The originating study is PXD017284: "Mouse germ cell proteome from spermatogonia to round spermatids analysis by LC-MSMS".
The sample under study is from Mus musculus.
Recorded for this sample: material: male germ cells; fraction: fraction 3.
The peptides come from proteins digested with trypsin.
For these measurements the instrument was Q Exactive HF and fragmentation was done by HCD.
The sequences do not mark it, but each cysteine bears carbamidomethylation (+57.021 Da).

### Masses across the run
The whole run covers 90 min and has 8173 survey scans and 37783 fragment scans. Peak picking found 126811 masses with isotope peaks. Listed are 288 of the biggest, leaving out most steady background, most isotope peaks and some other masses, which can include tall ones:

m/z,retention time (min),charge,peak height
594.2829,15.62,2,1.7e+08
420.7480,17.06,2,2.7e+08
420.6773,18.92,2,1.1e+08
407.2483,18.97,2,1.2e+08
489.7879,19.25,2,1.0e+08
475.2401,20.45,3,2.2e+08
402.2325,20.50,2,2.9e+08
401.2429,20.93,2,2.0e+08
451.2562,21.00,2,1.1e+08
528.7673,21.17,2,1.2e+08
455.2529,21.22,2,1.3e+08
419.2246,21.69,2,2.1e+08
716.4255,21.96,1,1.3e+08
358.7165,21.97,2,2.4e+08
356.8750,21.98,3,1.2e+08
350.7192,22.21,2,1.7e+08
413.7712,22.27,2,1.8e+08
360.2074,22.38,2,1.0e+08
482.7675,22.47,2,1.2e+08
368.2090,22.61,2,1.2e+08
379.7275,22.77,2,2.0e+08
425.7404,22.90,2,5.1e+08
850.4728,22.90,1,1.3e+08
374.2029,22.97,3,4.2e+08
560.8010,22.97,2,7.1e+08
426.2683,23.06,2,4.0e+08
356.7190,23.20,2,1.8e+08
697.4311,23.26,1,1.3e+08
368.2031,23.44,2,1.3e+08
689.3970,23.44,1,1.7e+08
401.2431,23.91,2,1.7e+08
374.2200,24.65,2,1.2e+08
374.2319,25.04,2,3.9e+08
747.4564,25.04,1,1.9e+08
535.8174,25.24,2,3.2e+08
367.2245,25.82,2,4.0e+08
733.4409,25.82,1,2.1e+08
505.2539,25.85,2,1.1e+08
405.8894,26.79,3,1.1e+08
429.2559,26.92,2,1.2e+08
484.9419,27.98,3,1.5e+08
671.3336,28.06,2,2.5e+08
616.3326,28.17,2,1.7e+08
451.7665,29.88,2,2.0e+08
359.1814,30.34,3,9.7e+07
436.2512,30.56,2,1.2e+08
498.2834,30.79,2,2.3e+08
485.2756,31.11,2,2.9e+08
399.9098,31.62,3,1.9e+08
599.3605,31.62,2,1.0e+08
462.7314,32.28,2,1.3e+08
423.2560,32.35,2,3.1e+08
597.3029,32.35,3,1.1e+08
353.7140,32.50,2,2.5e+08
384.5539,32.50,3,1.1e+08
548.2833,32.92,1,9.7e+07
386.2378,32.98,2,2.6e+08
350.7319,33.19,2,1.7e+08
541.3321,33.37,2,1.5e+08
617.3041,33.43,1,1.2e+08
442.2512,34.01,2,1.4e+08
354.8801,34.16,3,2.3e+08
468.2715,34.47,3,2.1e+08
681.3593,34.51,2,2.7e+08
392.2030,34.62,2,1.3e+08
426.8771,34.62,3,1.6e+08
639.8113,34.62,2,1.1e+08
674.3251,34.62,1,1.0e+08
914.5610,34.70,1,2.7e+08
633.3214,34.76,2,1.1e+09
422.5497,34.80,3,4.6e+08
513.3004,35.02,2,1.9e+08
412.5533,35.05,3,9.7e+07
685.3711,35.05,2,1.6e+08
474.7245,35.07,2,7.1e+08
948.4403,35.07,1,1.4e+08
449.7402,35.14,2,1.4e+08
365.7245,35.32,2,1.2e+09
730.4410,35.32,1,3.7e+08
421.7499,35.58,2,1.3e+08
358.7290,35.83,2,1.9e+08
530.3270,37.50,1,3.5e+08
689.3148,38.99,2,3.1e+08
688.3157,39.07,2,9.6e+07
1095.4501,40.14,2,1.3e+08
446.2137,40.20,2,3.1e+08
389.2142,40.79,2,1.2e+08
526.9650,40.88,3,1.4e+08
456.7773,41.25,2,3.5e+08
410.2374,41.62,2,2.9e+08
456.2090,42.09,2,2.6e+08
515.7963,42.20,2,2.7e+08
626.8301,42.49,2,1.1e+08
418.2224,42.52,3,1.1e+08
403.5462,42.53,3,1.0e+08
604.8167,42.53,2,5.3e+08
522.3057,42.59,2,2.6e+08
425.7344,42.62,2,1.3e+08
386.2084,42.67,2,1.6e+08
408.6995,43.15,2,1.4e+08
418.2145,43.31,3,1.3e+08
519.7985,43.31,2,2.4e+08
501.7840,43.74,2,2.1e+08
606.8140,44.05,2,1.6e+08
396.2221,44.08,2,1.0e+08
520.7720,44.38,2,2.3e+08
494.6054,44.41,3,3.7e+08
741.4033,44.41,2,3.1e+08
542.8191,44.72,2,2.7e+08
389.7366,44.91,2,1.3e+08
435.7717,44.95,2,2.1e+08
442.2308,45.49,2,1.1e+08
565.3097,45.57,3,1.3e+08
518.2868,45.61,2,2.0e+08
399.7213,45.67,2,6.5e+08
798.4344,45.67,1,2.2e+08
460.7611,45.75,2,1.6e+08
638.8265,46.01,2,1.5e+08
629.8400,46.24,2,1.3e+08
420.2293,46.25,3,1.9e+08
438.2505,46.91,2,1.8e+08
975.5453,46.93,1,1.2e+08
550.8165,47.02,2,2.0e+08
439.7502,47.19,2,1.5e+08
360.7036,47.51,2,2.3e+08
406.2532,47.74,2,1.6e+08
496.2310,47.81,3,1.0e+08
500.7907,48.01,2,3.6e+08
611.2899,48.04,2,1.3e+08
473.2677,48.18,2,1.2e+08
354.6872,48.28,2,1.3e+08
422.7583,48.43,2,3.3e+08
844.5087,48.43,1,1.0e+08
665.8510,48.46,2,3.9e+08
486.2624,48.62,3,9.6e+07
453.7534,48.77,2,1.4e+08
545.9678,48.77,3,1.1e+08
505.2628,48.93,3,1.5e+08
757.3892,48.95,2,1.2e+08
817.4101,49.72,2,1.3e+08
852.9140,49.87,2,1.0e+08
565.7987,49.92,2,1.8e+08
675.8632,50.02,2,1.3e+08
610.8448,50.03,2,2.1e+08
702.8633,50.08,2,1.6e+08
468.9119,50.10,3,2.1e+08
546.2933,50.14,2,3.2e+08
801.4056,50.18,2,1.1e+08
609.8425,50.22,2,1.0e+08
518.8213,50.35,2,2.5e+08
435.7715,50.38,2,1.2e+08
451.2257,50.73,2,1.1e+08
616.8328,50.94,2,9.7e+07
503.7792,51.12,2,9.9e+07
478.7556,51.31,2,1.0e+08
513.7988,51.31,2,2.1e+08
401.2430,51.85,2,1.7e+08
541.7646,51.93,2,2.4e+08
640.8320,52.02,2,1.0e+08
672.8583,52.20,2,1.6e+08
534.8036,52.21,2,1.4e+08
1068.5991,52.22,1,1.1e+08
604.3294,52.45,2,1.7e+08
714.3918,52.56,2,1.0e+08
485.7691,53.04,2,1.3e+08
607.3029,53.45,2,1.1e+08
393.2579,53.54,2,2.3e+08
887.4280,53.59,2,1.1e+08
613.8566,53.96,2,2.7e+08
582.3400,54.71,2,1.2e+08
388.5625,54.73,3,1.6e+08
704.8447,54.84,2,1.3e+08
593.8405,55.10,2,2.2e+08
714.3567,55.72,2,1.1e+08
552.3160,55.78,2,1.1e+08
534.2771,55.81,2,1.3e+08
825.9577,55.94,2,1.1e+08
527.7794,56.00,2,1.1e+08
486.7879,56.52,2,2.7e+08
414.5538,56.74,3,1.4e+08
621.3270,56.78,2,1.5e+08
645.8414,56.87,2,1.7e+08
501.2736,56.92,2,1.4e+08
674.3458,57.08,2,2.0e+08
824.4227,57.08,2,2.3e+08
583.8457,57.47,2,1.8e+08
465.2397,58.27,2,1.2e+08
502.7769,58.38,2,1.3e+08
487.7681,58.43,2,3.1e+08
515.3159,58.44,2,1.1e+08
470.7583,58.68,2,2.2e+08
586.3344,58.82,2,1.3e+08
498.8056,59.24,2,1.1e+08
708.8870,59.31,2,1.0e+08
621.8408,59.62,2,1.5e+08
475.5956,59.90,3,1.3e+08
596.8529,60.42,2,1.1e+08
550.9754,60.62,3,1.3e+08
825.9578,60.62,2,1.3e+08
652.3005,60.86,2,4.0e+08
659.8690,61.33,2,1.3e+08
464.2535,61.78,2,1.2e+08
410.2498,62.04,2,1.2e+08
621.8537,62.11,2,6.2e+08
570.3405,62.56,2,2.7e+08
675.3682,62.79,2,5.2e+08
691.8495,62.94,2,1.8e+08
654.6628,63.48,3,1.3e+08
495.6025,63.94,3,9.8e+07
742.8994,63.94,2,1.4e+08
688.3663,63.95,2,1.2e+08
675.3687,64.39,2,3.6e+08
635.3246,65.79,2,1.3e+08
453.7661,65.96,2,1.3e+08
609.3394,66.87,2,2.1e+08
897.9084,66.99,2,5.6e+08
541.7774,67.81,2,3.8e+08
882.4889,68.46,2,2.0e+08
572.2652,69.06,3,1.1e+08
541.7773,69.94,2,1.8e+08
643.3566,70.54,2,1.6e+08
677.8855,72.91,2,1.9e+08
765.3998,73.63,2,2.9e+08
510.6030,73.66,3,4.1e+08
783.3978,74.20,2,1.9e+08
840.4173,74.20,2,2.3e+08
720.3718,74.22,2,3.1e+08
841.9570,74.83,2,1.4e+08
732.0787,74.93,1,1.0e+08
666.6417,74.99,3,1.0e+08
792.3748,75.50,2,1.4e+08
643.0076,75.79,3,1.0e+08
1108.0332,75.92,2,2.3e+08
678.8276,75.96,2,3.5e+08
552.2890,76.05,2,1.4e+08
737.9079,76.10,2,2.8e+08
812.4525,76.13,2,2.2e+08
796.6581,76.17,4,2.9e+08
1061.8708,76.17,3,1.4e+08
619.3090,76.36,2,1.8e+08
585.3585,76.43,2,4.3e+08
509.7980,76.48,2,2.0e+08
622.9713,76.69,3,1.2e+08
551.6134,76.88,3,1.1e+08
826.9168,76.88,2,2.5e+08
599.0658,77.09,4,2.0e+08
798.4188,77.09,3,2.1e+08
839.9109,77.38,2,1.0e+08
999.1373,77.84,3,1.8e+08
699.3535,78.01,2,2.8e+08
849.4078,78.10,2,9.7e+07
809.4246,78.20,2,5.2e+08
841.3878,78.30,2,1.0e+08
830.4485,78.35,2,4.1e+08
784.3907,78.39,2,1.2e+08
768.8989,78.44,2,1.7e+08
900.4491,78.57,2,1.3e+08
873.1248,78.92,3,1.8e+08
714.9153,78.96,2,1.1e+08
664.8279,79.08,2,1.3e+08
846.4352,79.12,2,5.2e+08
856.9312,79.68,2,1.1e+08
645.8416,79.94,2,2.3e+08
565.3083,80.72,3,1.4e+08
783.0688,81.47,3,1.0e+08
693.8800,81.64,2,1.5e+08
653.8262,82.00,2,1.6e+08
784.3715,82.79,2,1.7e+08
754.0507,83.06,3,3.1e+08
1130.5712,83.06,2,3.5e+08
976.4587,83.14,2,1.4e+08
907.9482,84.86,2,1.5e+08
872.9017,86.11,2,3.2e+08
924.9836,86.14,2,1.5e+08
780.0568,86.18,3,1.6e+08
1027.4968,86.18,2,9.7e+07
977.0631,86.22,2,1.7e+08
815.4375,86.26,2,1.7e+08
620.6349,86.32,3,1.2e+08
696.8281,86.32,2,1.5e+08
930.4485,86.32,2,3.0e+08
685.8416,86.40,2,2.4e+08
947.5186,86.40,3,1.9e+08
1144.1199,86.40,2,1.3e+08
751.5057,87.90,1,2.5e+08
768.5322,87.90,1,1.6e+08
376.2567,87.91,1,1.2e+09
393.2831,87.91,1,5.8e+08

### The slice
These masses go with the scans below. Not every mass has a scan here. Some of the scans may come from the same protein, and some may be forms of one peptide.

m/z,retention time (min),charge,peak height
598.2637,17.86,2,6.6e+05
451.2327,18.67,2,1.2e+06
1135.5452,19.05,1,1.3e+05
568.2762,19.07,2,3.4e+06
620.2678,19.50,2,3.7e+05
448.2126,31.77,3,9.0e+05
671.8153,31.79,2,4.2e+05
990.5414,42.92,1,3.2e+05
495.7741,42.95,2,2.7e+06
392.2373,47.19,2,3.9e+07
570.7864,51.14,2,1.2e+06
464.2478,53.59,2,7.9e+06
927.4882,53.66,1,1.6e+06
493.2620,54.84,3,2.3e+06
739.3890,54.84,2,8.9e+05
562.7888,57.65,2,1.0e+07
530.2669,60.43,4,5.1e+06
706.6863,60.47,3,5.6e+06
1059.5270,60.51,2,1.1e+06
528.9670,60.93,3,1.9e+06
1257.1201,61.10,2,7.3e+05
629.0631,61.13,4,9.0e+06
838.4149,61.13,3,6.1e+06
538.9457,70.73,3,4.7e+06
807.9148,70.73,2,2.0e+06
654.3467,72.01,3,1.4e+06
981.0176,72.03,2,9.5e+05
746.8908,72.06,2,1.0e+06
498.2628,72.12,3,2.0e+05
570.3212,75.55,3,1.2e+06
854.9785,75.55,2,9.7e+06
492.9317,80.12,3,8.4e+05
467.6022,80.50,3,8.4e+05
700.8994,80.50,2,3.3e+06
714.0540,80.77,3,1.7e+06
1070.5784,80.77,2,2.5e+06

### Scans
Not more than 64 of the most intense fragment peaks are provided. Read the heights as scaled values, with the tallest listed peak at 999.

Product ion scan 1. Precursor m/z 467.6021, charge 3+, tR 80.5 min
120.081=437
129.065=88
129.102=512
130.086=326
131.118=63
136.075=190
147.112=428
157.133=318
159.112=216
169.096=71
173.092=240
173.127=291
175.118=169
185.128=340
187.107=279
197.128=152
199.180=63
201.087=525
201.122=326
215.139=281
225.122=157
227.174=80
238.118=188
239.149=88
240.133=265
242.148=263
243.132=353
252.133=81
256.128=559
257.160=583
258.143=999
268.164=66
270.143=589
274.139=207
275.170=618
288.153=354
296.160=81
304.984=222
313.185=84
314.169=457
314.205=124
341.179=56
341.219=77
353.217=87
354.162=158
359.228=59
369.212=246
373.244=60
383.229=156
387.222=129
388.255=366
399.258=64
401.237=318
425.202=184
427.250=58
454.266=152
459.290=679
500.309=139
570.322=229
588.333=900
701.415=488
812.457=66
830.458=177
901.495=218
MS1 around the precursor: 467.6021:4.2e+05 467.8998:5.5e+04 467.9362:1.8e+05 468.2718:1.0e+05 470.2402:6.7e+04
Top candidate: VSSLLAELEAIQK 0.99
Protein: Transcription termination factor 2 (Ttf2, Q5NC05)
What each peak is:
129.102  y1-H2O
130.086  y1-NH3
147.112  y1
157.133  int. LA-CO
159.112  a2
169.096  b2-H2O
173.092  int. AE-CO
173.127  int. SL-CO
185.128  int. LA
187.107  b2
199.180  int. LL-CO
201.087  int. AE
201.122  int. SL
215.139  int. EL-CO
225.122  int. EL-H2O
227.174  int. LL
242.148  int. IQ
243.132  int. EL
256.128  b3-H2O
257.160  y2-H2O
258.143  y2-NH3
270.143  int. SSL-H2O
274.139  b3
275.170  y2
288.153  int. SSL
296.160  int. LAE-H2O
313.185  int. AIQ
314.169  int. LAE
314.205  int. SLL
359.228  a4
369.212  b4-H2O
387.222  b4
388.255  y3
401.237  int. SSLL
459.290  y4
500.309  b5
570.322  y5-H2O
588.333  y5
701.415  y6
830.458  y7
901.495  y8

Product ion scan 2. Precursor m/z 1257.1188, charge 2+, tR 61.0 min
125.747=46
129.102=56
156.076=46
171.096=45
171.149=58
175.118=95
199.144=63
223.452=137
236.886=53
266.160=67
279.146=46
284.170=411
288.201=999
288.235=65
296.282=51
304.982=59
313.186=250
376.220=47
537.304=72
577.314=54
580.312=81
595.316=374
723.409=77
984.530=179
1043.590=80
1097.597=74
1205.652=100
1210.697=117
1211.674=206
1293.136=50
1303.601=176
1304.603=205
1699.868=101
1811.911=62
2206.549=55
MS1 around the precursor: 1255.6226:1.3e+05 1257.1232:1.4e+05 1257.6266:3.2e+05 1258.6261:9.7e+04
Top candidate: VVNMNQQSDTADLLGGFKPVDHK 0.90
Protein: Midasin (Mdn1, A2ANY6)
What each peak is:
129.102  y1-H2O
171.149  a2
199.144  b2
266.160  y2-H2O
284.170  y2
313.186  b3
577.314  y5-H2O
595.316  y5
723.409  y6
984.530  y9
1097.597  y10
1210.697  y11
1699.868  y16

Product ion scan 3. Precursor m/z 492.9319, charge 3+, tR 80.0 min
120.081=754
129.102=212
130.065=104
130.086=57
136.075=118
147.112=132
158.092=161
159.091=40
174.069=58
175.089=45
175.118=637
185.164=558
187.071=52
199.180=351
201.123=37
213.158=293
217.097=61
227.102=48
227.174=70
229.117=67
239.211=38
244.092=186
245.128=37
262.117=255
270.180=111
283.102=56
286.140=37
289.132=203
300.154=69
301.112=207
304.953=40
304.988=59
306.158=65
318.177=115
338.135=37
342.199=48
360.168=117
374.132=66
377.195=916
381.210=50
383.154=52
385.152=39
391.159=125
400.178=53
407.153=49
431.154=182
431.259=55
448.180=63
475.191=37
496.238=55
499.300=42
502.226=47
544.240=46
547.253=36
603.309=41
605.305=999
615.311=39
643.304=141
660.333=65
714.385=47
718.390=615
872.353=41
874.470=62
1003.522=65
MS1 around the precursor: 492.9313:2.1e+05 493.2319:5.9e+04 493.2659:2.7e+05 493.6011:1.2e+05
Top candidate: LVFNEGVLIDAMR 0.99
Protein: Midasin (Mdn1, A2ANY6)
What each peak is:
120.081  immonium F
158.092  y1-NH3
175.118  y1
185.164  a2
187.071  int. EG
199.180  int. LI-CO
201.123  int. ID-CO
213.158  b2
227.174  int. LI
229.117  int. ID
244.092  int. NE
262.117  int. FN
270.180  int. GVL
283.102  int. NEG-H2O
286.140  int. EGV
289.132  y2-NH3
300.154  int. IDA
301.112  int. NEG
306.158  y2
342.199  int. LID
360.168  y3-NH3
377.195  y3
391.159  int. FNE
400.178  int. NEGV
448.180  int. FNEG
475.191  y4-NH3
603.309  b5
605.305  y5
643.304  b6-NH3
660.333  b6
718.390  y6
874.470  y8
1003.522  y9

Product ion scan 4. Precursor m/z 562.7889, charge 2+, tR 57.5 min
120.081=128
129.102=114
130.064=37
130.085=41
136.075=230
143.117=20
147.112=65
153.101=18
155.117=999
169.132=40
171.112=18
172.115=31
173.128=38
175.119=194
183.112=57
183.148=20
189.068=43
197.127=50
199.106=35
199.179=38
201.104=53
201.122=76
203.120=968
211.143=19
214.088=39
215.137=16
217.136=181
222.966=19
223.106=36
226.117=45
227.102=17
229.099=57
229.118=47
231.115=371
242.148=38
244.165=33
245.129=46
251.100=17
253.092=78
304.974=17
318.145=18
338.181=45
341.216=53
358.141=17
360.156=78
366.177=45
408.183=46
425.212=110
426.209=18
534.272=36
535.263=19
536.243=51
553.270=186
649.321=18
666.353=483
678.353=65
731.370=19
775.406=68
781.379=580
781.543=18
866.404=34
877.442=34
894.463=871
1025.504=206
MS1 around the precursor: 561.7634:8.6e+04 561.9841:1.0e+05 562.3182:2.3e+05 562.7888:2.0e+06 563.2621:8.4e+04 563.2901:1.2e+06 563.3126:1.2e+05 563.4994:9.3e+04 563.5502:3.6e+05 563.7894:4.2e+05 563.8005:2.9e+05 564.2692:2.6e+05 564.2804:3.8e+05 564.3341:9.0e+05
Top candidate: VMLDLQSYR 0.99
Protein: Midasin (Mdn1, A2ANY6)
What each peak is:
136.075  immonium Y
175.119  y1
201.122  int. LD-CO
203.120  a2
217.136  int. ML-CO
223.106  int. SY-CO
229.118  int. LD
231.115  b2
242.148  int. LQ
245.129  int. ML
251.100  int. SY
338.181  y2
360.156  int. MLD
408.183  y3-NH3
425.212  y3
535.263  y4-H2O
536.243  y4-NH3
553.270  y4
649.321  y5-NH3
666.353  y5
781.379  y6
877.442  y7-NH3
894.463  y7
1025.504  y8

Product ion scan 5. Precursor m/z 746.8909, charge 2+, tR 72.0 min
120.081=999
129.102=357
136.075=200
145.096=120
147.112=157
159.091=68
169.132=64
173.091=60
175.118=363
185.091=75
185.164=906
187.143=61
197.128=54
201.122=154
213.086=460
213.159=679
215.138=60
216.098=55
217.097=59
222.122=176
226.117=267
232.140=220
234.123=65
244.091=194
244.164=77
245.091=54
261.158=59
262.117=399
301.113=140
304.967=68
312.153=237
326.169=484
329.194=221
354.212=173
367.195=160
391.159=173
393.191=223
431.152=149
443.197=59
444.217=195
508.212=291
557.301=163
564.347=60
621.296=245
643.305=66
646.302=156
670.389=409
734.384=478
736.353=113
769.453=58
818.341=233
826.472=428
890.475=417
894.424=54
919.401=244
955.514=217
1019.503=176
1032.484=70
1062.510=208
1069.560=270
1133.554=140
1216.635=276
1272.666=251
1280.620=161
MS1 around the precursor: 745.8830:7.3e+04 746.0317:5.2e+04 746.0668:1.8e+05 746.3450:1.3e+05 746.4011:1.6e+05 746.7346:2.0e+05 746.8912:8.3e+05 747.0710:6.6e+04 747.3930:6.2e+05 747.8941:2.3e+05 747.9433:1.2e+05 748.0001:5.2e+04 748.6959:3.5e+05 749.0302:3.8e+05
Compared with scan 3, the neutral mass is about 15.99 Da heavier. Shared peaks include that scan's b2 and y1. Moved by the same mass: that scan's y3 to 393.191, y5 to 621.296, y6 to 734.384, y8 to 890.475, y9 to 1019.503.
Top candidate: LVFNEGVLIDAM(+15.99)R 0.99
Protein: Midasin (Mdn1, A2ANY6)
What each peak is:
120.081  immonium F
175.118  y1
185.164  a2
213.159  b2
301.113  int. NEG
329.194  y3-CH4SO
391.159  int. FNE
393.191  y3
444.217  y4-CH4SO
508.212  y4
557.301  y5-CH4SO
621.296  y5
643.305  b6-NH3
670.389  y6-CH4SO
734.384  y6
769.453  y7-CH4SO
826.472  y8-CH4SO
890.475  y8
955.514  y9-CH4SO
1019.503  y9
1069.560  y10-CH4SO
1133.554  y10
1280.620  y11

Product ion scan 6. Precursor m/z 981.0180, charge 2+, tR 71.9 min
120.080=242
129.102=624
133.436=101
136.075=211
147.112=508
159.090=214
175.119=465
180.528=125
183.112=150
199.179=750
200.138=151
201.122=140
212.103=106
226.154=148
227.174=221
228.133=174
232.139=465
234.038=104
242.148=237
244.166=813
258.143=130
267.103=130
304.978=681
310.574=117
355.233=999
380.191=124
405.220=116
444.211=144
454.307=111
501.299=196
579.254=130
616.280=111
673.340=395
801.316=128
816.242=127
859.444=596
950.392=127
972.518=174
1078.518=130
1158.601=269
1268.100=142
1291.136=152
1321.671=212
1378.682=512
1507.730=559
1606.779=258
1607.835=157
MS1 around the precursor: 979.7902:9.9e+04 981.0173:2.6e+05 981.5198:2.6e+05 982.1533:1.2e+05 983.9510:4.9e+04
Top candidate: LIQVEGYWISVGDKEPK 0.99
Protein: Midasin (Mdn1, A2ANY6)
What each peak is:
129.102  y1-H2O
136.075  immonium Y
147.112  y1
159.090  immonium W
183.112  int. IS-H2O
199.179  a2
200.138  int. QV-CO
201.122  int. IS
226.154  y2-H2O
227.174  b2
228.133  int. QV
242.148  int. IQ
244.166  y2
258.143  int. KE
355.233  b3
454.307  b4
501.299  y4
673.340  y6
859.444  y8
972.518  y9
1158.601  y10
1321.671  y11
1378.682  y12
1507.730  y13
1606.779  y14

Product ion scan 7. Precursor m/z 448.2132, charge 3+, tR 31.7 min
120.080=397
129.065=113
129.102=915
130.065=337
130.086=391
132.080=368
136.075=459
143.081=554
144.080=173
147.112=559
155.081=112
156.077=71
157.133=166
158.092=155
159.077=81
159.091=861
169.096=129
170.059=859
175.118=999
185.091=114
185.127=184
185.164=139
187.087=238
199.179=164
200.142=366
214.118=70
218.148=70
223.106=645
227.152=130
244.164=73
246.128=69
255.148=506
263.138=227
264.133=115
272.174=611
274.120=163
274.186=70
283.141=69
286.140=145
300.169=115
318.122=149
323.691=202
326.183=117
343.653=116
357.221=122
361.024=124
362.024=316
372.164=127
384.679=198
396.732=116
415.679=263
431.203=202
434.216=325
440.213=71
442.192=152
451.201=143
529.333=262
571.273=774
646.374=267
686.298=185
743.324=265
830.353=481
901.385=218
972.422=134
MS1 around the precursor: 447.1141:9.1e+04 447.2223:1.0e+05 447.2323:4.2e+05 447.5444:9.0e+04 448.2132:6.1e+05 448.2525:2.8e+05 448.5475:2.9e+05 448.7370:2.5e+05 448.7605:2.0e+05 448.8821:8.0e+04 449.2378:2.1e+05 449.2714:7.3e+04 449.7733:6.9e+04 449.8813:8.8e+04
Top candidate: WLAAASGN(+0.98)HCVR 0.99
Protein: Midasin (Mdn1, A2ANY6)
What each peak is:
158.092  y1-NH3
159.091  immonium W
175.118  y1
214.118  int. AAA
272.174  a2
274.186  y2
286.140  y4 2+
300.169  b2
343.653  y5 2+
372.164  y6 2+
415.679  y7 2+
434.216  y3
442.192  y8-H2O 2+
451.201  y8 2+
571.273  y4
686.298  y5
743.324  y6
830.353  y7
901.385  y8
972.422  y9

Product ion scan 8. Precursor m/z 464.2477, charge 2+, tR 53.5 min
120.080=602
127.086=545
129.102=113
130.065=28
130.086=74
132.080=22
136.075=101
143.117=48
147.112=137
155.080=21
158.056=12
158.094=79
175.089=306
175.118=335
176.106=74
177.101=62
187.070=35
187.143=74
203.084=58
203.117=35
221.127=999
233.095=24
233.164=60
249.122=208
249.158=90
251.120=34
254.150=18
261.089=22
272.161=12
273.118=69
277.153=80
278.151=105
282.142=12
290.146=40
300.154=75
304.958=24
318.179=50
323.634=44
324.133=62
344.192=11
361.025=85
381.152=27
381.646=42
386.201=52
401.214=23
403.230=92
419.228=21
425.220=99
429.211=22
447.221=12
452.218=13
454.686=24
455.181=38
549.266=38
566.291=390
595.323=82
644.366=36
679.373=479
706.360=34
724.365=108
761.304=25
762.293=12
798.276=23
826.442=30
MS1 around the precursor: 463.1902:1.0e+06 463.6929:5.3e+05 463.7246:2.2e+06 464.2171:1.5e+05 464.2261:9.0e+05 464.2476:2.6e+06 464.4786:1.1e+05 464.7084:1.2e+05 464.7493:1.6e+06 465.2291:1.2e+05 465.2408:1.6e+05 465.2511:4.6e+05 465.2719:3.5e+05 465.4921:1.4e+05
Top candidate: TFIYLDR 0.99
Protein: Midasin (Mdn1, A2ANY6)
What each peak is:
120.080  immonium F
136.075  immonium Y
158.094  y1-NH3
175.118  y1
221.127  a2
249.122  b2
249.158  int. IY-CO
273.118  y2-NH3
277.153  int. IY
290.146  y2
344.192  b3-H2O
386.201  y3-NH3
403.230  y3
549.266  y4-NH3
566.291  y4
679.373  y5
826.442  y6

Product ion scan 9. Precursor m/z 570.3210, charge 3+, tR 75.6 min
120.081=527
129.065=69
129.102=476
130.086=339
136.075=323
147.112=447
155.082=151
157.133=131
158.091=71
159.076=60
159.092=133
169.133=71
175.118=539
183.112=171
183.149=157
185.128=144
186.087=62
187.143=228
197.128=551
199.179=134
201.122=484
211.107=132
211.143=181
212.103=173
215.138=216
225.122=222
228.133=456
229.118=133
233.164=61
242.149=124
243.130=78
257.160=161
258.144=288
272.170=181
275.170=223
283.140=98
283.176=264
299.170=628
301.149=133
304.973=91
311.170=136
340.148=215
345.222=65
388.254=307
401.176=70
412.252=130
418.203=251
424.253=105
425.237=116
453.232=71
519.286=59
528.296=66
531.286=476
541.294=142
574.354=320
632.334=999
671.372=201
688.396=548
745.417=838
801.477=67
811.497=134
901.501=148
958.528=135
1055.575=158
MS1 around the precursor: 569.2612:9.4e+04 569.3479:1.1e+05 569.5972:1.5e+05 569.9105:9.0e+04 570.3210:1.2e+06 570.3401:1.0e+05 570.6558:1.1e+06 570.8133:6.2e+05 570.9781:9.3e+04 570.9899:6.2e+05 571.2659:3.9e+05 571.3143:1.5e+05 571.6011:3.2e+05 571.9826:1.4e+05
Top candidate: LNALLEPGGVLTINER 0.99
Protein: Midasin (Mdn1, A2ANY6)
What each peak is:
158.091  y1-NH3
175.118  y1
211.107  b2-NH3
212.103  int. PGG
228.133  b2
299.170  b3
311.170  int. PGGV
401.176  y3-NH3
412.252  b4
418.203  y3
424.253  int. PGGVL
519.286  y10-H2O 2+
528.296  y10 2+
531.286  y4
632.334  y5
745.417  y6
901.501  y8
958.528  y9
1055.575  y10

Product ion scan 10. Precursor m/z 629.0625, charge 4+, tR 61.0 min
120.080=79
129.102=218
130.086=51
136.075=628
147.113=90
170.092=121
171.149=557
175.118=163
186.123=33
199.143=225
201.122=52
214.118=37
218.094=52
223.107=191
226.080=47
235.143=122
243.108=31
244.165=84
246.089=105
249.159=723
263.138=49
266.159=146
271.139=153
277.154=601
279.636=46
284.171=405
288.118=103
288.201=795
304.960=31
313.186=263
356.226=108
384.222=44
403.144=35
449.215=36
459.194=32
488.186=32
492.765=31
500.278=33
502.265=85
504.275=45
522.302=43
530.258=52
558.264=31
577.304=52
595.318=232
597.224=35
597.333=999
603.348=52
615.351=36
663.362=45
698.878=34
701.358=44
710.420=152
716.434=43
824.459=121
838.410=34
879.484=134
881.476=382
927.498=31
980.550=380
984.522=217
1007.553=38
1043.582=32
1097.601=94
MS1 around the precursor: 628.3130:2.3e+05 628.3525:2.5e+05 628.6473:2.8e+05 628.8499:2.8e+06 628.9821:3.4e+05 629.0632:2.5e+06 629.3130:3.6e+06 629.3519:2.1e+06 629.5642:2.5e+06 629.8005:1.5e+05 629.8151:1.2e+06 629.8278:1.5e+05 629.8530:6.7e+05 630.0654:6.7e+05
The same neutral mass as scan 2, in a different charge state and at about the same time. Shared peaks include that scan's b2, b3, y2, y5, y9 and y10.
Top candidate: VVNMNQQSDTADLLGGFKPVDHK 0.99
Protein: Midasin (Mdn1, A2ANY6)
What each peak is:
120.080  immonium F
129.102  y1-H2O
130.086  y1-NH3
147.113  y1
171.149  a2
199.143  b2
266.159  y2-H2O
284.171  y2
288.118  int. DTA
313.186  b3
403.144  int. DTAD
449.215  int. PVDH
488.186  int. NMNQ
492.765  y9 2+
558.264  b5
577.304  y5-H2O
595.318  y5
597.333  y11-NH3 2+
663.362  y12 2+
698.878  y13 2+
927.498  y8
984.522  y9
1097.601  y10
Probably mixed in: IYVGNLPPDIR [z=2] - y1 175.118, b2 277.154, y2 288.201, y4 500.278, y6 710.420, y7 824.459, y8 881.476, y9 980.550

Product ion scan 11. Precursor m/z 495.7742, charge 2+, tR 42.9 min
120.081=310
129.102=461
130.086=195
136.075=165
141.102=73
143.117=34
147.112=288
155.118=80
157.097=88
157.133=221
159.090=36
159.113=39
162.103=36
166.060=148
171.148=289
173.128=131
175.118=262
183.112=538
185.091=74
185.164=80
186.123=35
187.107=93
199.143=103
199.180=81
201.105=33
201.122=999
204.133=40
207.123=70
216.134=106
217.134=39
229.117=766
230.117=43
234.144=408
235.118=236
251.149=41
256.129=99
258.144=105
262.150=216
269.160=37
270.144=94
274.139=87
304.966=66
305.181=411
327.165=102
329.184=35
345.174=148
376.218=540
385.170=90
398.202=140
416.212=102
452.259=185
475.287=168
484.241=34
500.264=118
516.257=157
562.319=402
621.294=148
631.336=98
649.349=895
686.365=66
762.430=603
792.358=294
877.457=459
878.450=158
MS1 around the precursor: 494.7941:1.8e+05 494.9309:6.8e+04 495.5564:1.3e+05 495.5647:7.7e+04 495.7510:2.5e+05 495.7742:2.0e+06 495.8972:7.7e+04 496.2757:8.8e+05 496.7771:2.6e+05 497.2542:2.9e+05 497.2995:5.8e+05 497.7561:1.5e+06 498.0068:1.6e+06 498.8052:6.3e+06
Top candidate: LDLSSVAASK 0.99
Protein: Tonsoku-like protein (Tonsl, Q6NZL6)
What each peak is:
129.102  y1-H2O
130.086  y1-NH3
147.112  y1
159.113  int. SV-CO
187.107  int. SV
201.122  a2
216.134  y2-H2O
229.117  b2
234.144  y2
256.129  int. SSV-H2O
258.144  int. SVA
274.139  int. SSV
305.181  y3
345.174  int. SSVA
376.218  y4
475.287  y5
516.257  b5
562.319  y6
631.336  y7-H2O
649.349  y7
686.365  b7
762.430  y8
877.457  y9

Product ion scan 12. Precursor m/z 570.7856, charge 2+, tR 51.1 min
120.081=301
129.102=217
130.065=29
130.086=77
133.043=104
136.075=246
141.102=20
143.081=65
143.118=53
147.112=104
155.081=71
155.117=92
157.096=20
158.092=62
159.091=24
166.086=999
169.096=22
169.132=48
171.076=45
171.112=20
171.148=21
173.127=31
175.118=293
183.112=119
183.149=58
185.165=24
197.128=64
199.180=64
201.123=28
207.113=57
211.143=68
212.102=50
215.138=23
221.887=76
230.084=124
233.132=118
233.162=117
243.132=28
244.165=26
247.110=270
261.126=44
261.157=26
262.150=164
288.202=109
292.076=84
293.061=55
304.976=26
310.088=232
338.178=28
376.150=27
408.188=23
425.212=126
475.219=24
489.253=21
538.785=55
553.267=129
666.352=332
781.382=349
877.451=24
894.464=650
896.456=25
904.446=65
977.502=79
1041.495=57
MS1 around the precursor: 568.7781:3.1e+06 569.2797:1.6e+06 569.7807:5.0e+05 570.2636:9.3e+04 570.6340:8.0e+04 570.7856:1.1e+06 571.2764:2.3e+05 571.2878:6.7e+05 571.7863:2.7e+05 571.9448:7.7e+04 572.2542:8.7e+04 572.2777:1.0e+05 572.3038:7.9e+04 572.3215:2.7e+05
Compared with scan 4, this peptide measures about 15.99 Da heavier. Recurring here: scan 4's y1, y2, y3, y4, y5, y6 and y7. Moved by the same mass: scan 4's b2 to 247.110, y8 to 1041.495.
Top candidate: VM(+15.99)LDLQSYR 0.99
Protein: Midasin (Mdn1, A2ANY6)
What each peak is:
136.075  immonium Y
158.092  y1-NH3
175.118  y1
183.112  b2-CH4SO
247.110  b2
338.178  y2
376.150  int. M(+15.99)LD
408.188  y3-NH3
425.212  y3
475.219  b4
538.785  prec-CH4SO 2+
553.267  y4
666.352  y5
781.382  y6
894.464  y7
977.502  y8-CH4SO
1041.495  y8

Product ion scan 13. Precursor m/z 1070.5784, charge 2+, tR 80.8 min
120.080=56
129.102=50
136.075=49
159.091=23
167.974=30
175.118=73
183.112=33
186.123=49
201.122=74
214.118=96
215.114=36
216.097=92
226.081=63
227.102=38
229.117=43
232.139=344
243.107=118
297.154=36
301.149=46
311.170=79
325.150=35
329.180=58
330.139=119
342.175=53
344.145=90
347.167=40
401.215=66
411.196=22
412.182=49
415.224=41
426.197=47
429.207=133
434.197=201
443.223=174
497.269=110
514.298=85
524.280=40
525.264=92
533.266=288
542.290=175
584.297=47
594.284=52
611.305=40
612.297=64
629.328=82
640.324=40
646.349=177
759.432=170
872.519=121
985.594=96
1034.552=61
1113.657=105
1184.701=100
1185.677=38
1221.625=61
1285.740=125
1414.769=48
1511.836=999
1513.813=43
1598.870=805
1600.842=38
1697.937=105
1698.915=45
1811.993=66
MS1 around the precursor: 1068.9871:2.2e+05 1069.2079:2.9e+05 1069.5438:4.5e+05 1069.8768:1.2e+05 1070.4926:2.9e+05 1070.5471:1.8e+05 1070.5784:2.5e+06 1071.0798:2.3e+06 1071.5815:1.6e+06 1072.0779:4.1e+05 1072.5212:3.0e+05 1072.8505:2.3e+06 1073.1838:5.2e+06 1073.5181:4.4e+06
Top candidate: LSQNVSPETAQLLLIVSDGR 0.99
Protein: Midasin (Mdn1, A2ANY6)
What each peak is:
175.118  y1
183.112  b2-H2O
186.123  int. NV-CO
201.122  b2
214.118  int. NV
215.114  y2-NH3
216.097  int. SQ
227.102  int. PE
232.139  y2
243.107  int. QN
301.149  int. NVS
311.170  b3-H2O
329.180  b3
330.139  y3-NH3
342.175  int. QNV
347.167  y3
426.197  b4-NH3
429.207  int. SQNV
434.197  y4
443.223  b4
514.298  a5
524.280  b5-H2O
525.264  b5-NH3
533.266  y5
542.290  b5
612.297  b6-NH3
629.328  b6
640.324  int. PETAQL
646.349  y6
759.432  y7
872.519  y8
985.594  y9
1113.657  y10
1184.701  y11
1285.740  y12
1511.836  y14
1598.870  y15
1697.937  y16
1811.993  y17

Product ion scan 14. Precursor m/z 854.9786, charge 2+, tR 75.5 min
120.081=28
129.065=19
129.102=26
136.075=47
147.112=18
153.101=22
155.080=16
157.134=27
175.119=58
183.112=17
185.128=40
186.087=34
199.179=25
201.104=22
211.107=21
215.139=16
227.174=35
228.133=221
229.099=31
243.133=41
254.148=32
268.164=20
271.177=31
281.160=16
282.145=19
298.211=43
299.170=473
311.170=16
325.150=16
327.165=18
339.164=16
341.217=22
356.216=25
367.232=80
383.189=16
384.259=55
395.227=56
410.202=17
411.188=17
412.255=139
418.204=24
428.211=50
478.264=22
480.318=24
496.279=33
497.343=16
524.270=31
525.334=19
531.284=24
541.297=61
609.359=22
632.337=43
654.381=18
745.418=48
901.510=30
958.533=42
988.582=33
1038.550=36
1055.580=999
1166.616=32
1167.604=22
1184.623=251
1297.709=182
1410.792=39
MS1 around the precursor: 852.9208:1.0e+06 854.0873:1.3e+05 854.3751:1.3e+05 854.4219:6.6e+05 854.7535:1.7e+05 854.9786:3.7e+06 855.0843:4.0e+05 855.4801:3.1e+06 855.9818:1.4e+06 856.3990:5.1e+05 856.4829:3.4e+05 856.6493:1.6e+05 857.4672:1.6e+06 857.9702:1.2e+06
Same neutral mass as scan 9, in a different charge state and at about the same time. Shared peaks include scan 9's y1, y3, y4, y5, y6, y8, y9 and y10.
Top candidate: LNALLEPGGVLTINER 0.99
Protein: Midasin (Mdn1, A2ANY6)
What each peak is:
155.080  int. PG
157.134  int. AL-CO
175.119  y1
185.128  int. AL
186.087  int. NA
199.179  int. LL-CO
211.107  b2-NH3
215.139  int. LT
227.174  int. LL
228.133  b2
243.133  int. LE
271.177  a3
281.160  b3-H2O
282.145  b3-NH3
298.211  int. ALL
299.170  b3
311.170  int. PGGV
356.216  int. LLE
384.259  a4
395.227  b4-NH3
412.255  b4
418.204  y3
497.343  a5
525.334  b5
531.284  y4
632.337  y5
654.381  b6
745.418  y6
901.510  y8
958.533  y9
1038.550  y10-NH3
1055.580  y10
1166.616  y11-H2O
1167.604  y11-NH3
1184.623  y11
1297.709  y12
1410.792  y13

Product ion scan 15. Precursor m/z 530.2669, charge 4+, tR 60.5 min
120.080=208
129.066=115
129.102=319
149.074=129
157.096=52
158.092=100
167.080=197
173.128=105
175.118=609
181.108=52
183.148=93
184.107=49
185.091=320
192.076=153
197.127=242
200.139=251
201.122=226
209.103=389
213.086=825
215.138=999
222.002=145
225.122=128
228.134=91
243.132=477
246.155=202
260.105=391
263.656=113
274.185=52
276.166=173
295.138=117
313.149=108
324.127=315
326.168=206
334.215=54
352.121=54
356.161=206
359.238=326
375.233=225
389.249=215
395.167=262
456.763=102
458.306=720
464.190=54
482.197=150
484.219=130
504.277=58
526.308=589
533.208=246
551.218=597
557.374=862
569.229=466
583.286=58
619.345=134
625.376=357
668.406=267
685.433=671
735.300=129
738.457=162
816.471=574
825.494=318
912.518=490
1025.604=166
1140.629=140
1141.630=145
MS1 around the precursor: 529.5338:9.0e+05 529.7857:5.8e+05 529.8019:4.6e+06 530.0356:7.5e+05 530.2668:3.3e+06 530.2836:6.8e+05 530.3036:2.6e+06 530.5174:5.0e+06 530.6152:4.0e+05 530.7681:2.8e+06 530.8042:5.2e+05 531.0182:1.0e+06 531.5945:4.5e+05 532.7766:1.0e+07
Top candidate: AHDASSPSQPDLSSLVHLTR 0.99
Protein: Midasin (Mdn1, A2ANY6)
What each peak is:
158.092  y1-NH3
175.118  y1
181.108  a2
209.103  b2
263.656  y4 2+
276.166  y2
295.138  int. PSQ-H2O
313.149  int. PSQ
324.127  b3
326.168  int. PDL
389.249  y3
395.167  b4
456.763  y8 2+
464.190  b5-H2O
482.197  b5
526.308  y4
551.218  b6-H2O
569.229  b6
619.345  y11 2+
625.376  y5
735.300  b8-H2O
738.457  y6
825.494  y7
912.518  y8
1025.604  y9
1140.629  y10
1141.630  y10 iso1
Probably mixed in: ELMQVVLAR [z=2] - b2 243.132, y2 246.155, y3 359.238, y4 458.306, y5 557.374, y6 685.433, y7 816.471

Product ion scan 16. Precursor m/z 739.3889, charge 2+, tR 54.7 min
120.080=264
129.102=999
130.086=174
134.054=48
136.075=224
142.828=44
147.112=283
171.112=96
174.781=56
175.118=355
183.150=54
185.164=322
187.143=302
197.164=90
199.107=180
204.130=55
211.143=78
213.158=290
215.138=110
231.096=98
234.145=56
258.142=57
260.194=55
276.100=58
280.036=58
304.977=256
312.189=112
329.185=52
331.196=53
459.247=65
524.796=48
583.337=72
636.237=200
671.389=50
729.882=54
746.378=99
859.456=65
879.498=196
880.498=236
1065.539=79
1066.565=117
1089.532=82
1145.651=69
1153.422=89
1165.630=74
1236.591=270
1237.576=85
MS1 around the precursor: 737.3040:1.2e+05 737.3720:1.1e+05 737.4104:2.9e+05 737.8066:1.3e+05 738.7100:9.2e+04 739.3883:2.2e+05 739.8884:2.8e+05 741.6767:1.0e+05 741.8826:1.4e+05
Top candidate: KIFSSDELVHFR 0.90
Protein: Midasin (Mdn1, A2ANY6)
What each peak is:
120.080  immonium F
175.118  y1
459.247  y3
671.389  y5
1089.532  y9
1236.591  y10

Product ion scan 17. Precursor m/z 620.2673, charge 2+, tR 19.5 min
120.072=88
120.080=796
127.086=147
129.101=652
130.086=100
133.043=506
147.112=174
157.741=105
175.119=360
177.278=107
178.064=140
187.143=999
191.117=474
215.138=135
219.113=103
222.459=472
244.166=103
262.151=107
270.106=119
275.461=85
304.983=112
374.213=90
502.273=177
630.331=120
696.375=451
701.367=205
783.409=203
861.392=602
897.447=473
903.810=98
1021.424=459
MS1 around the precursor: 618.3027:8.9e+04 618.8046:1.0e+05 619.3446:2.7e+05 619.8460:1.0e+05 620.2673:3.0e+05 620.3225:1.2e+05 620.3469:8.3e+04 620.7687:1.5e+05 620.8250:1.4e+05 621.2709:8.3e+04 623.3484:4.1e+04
Top candidate: AFCCAQQAQR 0.99
Protein: Tonsoku-like protein (Tonsl, Q6NZL6)
What each peak is:
120.080  immonium F
133.043  immonium C(cam)
175.119  y1
191.117  a2
219.113  b2
374.213  y3
502.273  y4
630.331  y5
701.367  y6
861.392  y7
1021.424  y8

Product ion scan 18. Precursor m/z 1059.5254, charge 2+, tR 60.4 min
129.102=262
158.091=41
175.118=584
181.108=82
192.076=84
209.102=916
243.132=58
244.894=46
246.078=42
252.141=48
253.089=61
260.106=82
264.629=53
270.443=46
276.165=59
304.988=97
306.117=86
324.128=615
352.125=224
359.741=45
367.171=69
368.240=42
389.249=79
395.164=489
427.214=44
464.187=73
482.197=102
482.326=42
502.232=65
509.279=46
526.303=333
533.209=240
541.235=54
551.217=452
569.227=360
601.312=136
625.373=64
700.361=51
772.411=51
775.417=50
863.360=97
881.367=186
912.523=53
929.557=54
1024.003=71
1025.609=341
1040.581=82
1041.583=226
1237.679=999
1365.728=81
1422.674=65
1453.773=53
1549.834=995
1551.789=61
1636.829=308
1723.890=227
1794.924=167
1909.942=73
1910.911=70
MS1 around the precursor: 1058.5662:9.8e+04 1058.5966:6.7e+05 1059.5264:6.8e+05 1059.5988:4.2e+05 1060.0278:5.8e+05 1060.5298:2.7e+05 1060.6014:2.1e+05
Same neutral mass as scan 15, in a different charge state and at about the same time. The peaks in common include scan 15's b6, y1, y2, y3, y4, y5, y8 and y9.
Top candidate: AHDASSPSQPDLSSLVHLTR 0.99
Protein: Midasin (Mdn1, A2ANY6)
What each peak is:
158.091  y1-NH3
175.118  y1
181.108  a2
209.102  b2
276.165  y2
306.117  b3-H2O
324.128  b3
367.171  a4
389.249  y3
395.164  b4
464.187  b5-H2O
482.197  b5
509.279  y4-NH3
526.303  y4
541.235  a6
551.217  b6-H2O
569.227  b6
625.373  y5
775.417  y14 2+
863.360  b9-H2O
881.367  b9
912.523  y8
1024.003  y19 2+
1025.609  y9
1237.679  y11
1365.728  y12
1549.834  y14
1723.890  y16
1794.924  y17
1909.942  y18

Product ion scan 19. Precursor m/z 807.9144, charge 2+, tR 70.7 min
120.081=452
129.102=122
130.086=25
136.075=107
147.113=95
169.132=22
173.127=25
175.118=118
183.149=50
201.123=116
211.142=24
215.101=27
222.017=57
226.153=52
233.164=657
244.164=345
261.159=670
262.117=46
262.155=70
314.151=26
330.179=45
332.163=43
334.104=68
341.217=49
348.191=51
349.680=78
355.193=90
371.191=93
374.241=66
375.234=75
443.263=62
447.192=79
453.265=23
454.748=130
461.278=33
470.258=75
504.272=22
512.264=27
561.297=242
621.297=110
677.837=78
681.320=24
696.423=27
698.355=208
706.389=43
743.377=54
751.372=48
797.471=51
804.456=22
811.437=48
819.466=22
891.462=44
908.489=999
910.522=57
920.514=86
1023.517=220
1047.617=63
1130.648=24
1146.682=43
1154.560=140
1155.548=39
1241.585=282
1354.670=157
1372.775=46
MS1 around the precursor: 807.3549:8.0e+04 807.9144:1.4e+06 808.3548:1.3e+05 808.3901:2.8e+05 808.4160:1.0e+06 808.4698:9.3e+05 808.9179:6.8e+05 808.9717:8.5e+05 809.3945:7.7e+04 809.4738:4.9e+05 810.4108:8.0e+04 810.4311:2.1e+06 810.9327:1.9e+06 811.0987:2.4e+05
Top candidate: LFLSMDPIHGEISR 0.99
Protein: Midasin (Mdn1, A2ANY6)
What each peak is:
120.081  immonium F
173.127  int. LS-CO
175.118  y1
183.149  int. PI-CO
201.123  int. LS
211.142  int. PI
233.164  a2
261.159  b2
314.151  int. LSM-H2O
330.179  int. FLS-H2O
332.163  int. LSM
334.104  int. SMD
348.191  int. FLS
374.241  b3
375.234  y3
443.263  b4-H2O
454.748  y8 2+
461.278  b4
504.272  y4
512.264  y9 2+
561.297  y5
621.297  y11 2+
677.837  y12 2+
698.355  y6
751.372  y13 2+
811.437  y7
891.462  y8-NH3
908.489  y8
1023.517  y9
1154.560  y10
1241.585  y11
1354.670  y12

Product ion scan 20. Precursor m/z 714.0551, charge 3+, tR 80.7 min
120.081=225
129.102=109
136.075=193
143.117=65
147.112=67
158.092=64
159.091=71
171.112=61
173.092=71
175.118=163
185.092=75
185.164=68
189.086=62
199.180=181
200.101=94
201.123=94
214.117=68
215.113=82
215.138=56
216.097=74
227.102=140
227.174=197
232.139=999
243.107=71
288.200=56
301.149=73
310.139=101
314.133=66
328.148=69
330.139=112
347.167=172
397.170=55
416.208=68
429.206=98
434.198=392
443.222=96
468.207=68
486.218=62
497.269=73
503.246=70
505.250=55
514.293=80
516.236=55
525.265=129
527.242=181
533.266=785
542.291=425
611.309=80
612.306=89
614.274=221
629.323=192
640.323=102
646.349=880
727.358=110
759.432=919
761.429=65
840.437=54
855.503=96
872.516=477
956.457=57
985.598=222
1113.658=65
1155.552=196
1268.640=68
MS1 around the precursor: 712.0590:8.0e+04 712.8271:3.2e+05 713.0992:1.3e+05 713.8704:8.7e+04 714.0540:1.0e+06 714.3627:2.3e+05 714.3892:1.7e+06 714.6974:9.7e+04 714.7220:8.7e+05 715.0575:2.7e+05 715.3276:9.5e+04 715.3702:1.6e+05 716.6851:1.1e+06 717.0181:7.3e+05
The same neutral mass as scan 13, in a different charge state and at about the same time. Shared peaks include scan 13's y3, y4, y5, y6, y7, y8, y9 and y10.
Top candidate: LSQNVSPETAQLLLIVSDGR 0.99
Protein: Midasin (Mdn1, A2ANY6)
What each peak is:
158.092  y1-NH3
173.092  int. TA
175.118  y1
185.092  int. SP
199.180  int. LL-CO
200.101  int. AQ
201.123  b2
214.117  int. NV
215.113  y2-NH3
216.097  int. SQ
227.102  int. PE
227.174  int. LL
232.139  y2
243.107  int. QN
301.149  int. NVS
310.139  int. PET-H2O
314.133  int. SPE
328.148  int. PET
330.139  y3-NH3
347.167  y3
429.206  int. SQNV
434.198  y4
443.222  b4
514.293  a5
516.236  y5-NH3
525.265  b5-NH3
527.242  int. PETAQ
533.266  y5
542.291  b5
611.309  b6-H2O
629.323  b6
640.323  int. PETAQL
646.349  y6
759.432  y7
872.516  y8
956.457  b9
985.598  y9
1113.658  y10
1155.552  b11
1268.640  b12

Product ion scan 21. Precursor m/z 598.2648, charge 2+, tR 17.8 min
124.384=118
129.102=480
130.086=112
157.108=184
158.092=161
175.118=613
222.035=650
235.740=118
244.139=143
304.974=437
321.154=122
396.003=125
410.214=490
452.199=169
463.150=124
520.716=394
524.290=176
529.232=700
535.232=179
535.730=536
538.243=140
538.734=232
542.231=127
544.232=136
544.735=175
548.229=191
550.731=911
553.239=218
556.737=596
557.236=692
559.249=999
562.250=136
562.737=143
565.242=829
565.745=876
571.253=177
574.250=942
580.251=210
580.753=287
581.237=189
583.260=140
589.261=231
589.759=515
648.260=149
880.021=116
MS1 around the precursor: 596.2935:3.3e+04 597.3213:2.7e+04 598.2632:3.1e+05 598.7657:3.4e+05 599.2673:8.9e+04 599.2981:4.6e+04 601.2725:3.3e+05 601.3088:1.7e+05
Top candidate: no reliable match

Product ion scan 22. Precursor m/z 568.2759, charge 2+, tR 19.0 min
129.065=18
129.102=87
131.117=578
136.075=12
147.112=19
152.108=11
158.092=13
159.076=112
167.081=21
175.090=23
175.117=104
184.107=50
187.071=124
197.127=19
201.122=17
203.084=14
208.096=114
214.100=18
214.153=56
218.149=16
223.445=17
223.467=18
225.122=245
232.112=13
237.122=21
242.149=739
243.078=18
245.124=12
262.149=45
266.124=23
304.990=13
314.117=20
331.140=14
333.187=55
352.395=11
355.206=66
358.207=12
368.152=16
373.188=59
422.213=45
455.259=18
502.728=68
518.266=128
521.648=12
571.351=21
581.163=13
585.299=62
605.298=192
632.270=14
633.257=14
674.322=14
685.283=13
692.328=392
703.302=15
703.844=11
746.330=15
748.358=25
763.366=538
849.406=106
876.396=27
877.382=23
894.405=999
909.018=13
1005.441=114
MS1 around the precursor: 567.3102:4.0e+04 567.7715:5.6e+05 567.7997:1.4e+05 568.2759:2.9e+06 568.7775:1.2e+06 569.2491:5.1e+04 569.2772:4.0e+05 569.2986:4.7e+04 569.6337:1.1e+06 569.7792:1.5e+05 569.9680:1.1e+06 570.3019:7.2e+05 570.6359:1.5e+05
Top candidate: LQMASSGQASR 0.99
Protein: Tonsoku-like protein (Tonsl, Q6NZL6)
What each peak is:
158.092  y1-NH3
159.076  int. AS
175.090  int. MA-CO
175.117  y1
203.084  int. MA
214.153  a2
225.122  b2-NH3
242.149  b2
245.124  y2-NH3
262.149  y2
331.140  int. QMA
333.187  y3
373.188  b3
502.728  y10-H2O 2+
518.266  y5
605.298  y6
674.322  y7-H2O
692.328  y7
763.366  y8
876.396  y9-H2O
877.382  y9-NH3
894.405  y9
1005.441  y10-NH3

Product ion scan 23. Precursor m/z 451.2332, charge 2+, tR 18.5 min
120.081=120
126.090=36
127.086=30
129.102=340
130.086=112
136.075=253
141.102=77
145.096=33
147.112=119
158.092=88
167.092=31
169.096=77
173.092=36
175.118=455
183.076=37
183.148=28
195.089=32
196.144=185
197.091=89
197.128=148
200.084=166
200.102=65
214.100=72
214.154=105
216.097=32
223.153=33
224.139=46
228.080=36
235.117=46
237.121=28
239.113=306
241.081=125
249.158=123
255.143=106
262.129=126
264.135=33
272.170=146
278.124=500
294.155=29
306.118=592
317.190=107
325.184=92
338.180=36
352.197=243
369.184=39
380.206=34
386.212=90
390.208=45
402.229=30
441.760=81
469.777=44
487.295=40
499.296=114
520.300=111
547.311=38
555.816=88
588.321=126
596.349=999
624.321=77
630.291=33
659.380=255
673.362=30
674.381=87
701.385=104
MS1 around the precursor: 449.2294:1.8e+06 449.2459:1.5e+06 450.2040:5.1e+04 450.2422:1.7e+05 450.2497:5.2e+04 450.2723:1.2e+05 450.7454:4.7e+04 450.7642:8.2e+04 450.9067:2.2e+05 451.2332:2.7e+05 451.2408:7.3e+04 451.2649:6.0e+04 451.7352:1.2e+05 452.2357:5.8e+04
Top candidate: (-17.03)-QGHPLNPR 0.99
Protein: Tonsoku-like protein (Tonsl, Q6NZL6)
What each peak is:
158.092  y1-NH3
175.118  y1
255.143  y2-NH3
272.170  y2
278.124  a3
306.118  b3
325.184  int. PLN
369.184  y3-NH3
386.212  y3
499.296  y4
596.349  y5
630.291  b6

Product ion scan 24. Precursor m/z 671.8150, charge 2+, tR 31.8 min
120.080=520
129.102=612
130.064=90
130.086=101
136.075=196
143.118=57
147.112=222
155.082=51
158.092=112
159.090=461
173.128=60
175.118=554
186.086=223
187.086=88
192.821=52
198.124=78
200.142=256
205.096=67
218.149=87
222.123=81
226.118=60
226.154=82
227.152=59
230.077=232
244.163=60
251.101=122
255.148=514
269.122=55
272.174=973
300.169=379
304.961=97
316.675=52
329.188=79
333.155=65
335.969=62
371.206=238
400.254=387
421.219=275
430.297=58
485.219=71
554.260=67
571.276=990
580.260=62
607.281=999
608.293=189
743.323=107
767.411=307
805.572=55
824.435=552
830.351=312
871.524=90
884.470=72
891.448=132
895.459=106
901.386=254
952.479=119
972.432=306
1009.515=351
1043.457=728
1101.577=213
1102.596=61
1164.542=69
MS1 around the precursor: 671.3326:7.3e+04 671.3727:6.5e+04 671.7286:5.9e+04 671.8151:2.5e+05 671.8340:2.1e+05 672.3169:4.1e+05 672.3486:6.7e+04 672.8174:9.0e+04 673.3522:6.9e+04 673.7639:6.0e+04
The same neutral mass as scan 7, at another charge and at about the same time. Recurring here: that scan's b2, y1, y4, y6, y7, y8 and y9.
Top candidate: WLAAASGN(+0.98)HCVR 0.98
Protein: Midasin (Mdn1, A2ANY6)
What each peak is:
158.092  y1-NH3
159.090  immonium W
175.118  y1
272.174  a2
300.169  b2
371.206  b3
571.276  y4
743.323  y6
830.351  y7
901.386  y8
972.432  y9
1043.457  y10

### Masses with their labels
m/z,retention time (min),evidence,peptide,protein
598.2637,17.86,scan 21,no label,-
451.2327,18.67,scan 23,(-17.03)-QGHPLNPR,Tonsl
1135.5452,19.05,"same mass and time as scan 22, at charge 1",LQMASSGQASR,Tonsl
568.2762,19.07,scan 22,LQMASSGQASR,Tonsl
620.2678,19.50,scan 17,AFCCAQQAQR,Tonsl
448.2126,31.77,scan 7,WLAAASGN(+0.98)HCVR,Mdn1
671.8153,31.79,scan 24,WLAAASGN(+0.98)HCVR,Mdn1
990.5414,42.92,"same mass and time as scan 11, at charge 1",LDLSSVAASK,Tonsl
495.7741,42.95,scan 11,LDLSSVAASK,Tonsl
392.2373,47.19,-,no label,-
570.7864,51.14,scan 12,VM(+15.99)LDLQSYR,Mdn1
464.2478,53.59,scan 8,TFIYLDR,Mdn1
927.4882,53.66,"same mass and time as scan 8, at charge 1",TFIYLDR,Mdn1
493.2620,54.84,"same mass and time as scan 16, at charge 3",KIFSSDELVHFR,Mdn1
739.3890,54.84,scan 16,KIFSSDELVHFR,Mdn1
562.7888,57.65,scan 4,VMLDLQSYR,Mdn1
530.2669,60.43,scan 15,AHDASSPSQPDLSSLVHLTR,Mdn1
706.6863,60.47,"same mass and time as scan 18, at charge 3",AHDASSPSQPDLSSLVHLTR,Mdn1
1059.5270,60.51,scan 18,AHDASSPSQPDLSSLVHLTR,Mdn1
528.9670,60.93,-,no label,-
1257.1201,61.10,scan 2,VVNMNQQSDTADLLGGFKPVDHK,Mdn1
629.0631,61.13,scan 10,VVNMNQQSDTADLLGGFKPVDHK,Mdn1
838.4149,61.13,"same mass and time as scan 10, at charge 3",VVNMNQQSDTADLLGGFKPVDHK,Mdn1
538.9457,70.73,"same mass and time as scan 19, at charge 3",LFLSMDPIHGEISR,Mdn1
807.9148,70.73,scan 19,LFLSMDPIHGEISR,Mdn1
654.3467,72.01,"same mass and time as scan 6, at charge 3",LIQVEGYWISVGDKEPK,Mdn1
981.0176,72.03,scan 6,LIQVEGYWISVGDKEPK,Mdn1
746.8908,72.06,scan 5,LVFNEGVLIDAM(+15.99)R,Mdn1
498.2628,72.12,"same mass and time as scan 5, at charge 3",LVFNEGVLIDAM(+15.99)R,Mdn1
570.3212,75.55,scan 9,LNALLEPGGVLTINER,Mdn1
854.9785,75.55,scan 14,LNALLEPGGVLTINER,Mdn1
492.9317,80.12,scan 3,LVFNEGVLIDAMR,Mdn1
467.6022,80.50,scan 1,VSSLLAELEAIQK,Ttf2
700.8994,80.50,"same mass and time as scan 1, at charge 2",VSSLLAELEAIQK,Ttf2
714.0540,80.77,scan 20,LSQNVSPETAQLLLIVSDGR,Mdn1
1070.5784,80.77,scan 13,LSQNVSPETAQLLLIVSDGR,Mdn1

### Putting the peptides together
- Scans 2, 3, 4, 5, 6, 7, 8, 9, 10, 12, 13, 14, 15, 16, 18, 19, 20 and 24: 11 peptides of Midasin (Mdn1, A2ANY6). These scans cover residues 208-219, 697-719, 1031-1047, 1092-1103, 1127-1139, 1245-1253, 2250-2265, 2283-2296, 2629-2635, 2901-2920 and 5473-5492 of its 5589 residues.
- Scans 11, 17, 22 and 23: 4 peptides of Tonsoku-like protein (Tonsl, Q6NZL6). These scans cover residues 417-426, 551-558, 664-674 and 1210-1219 of its 1363 residues.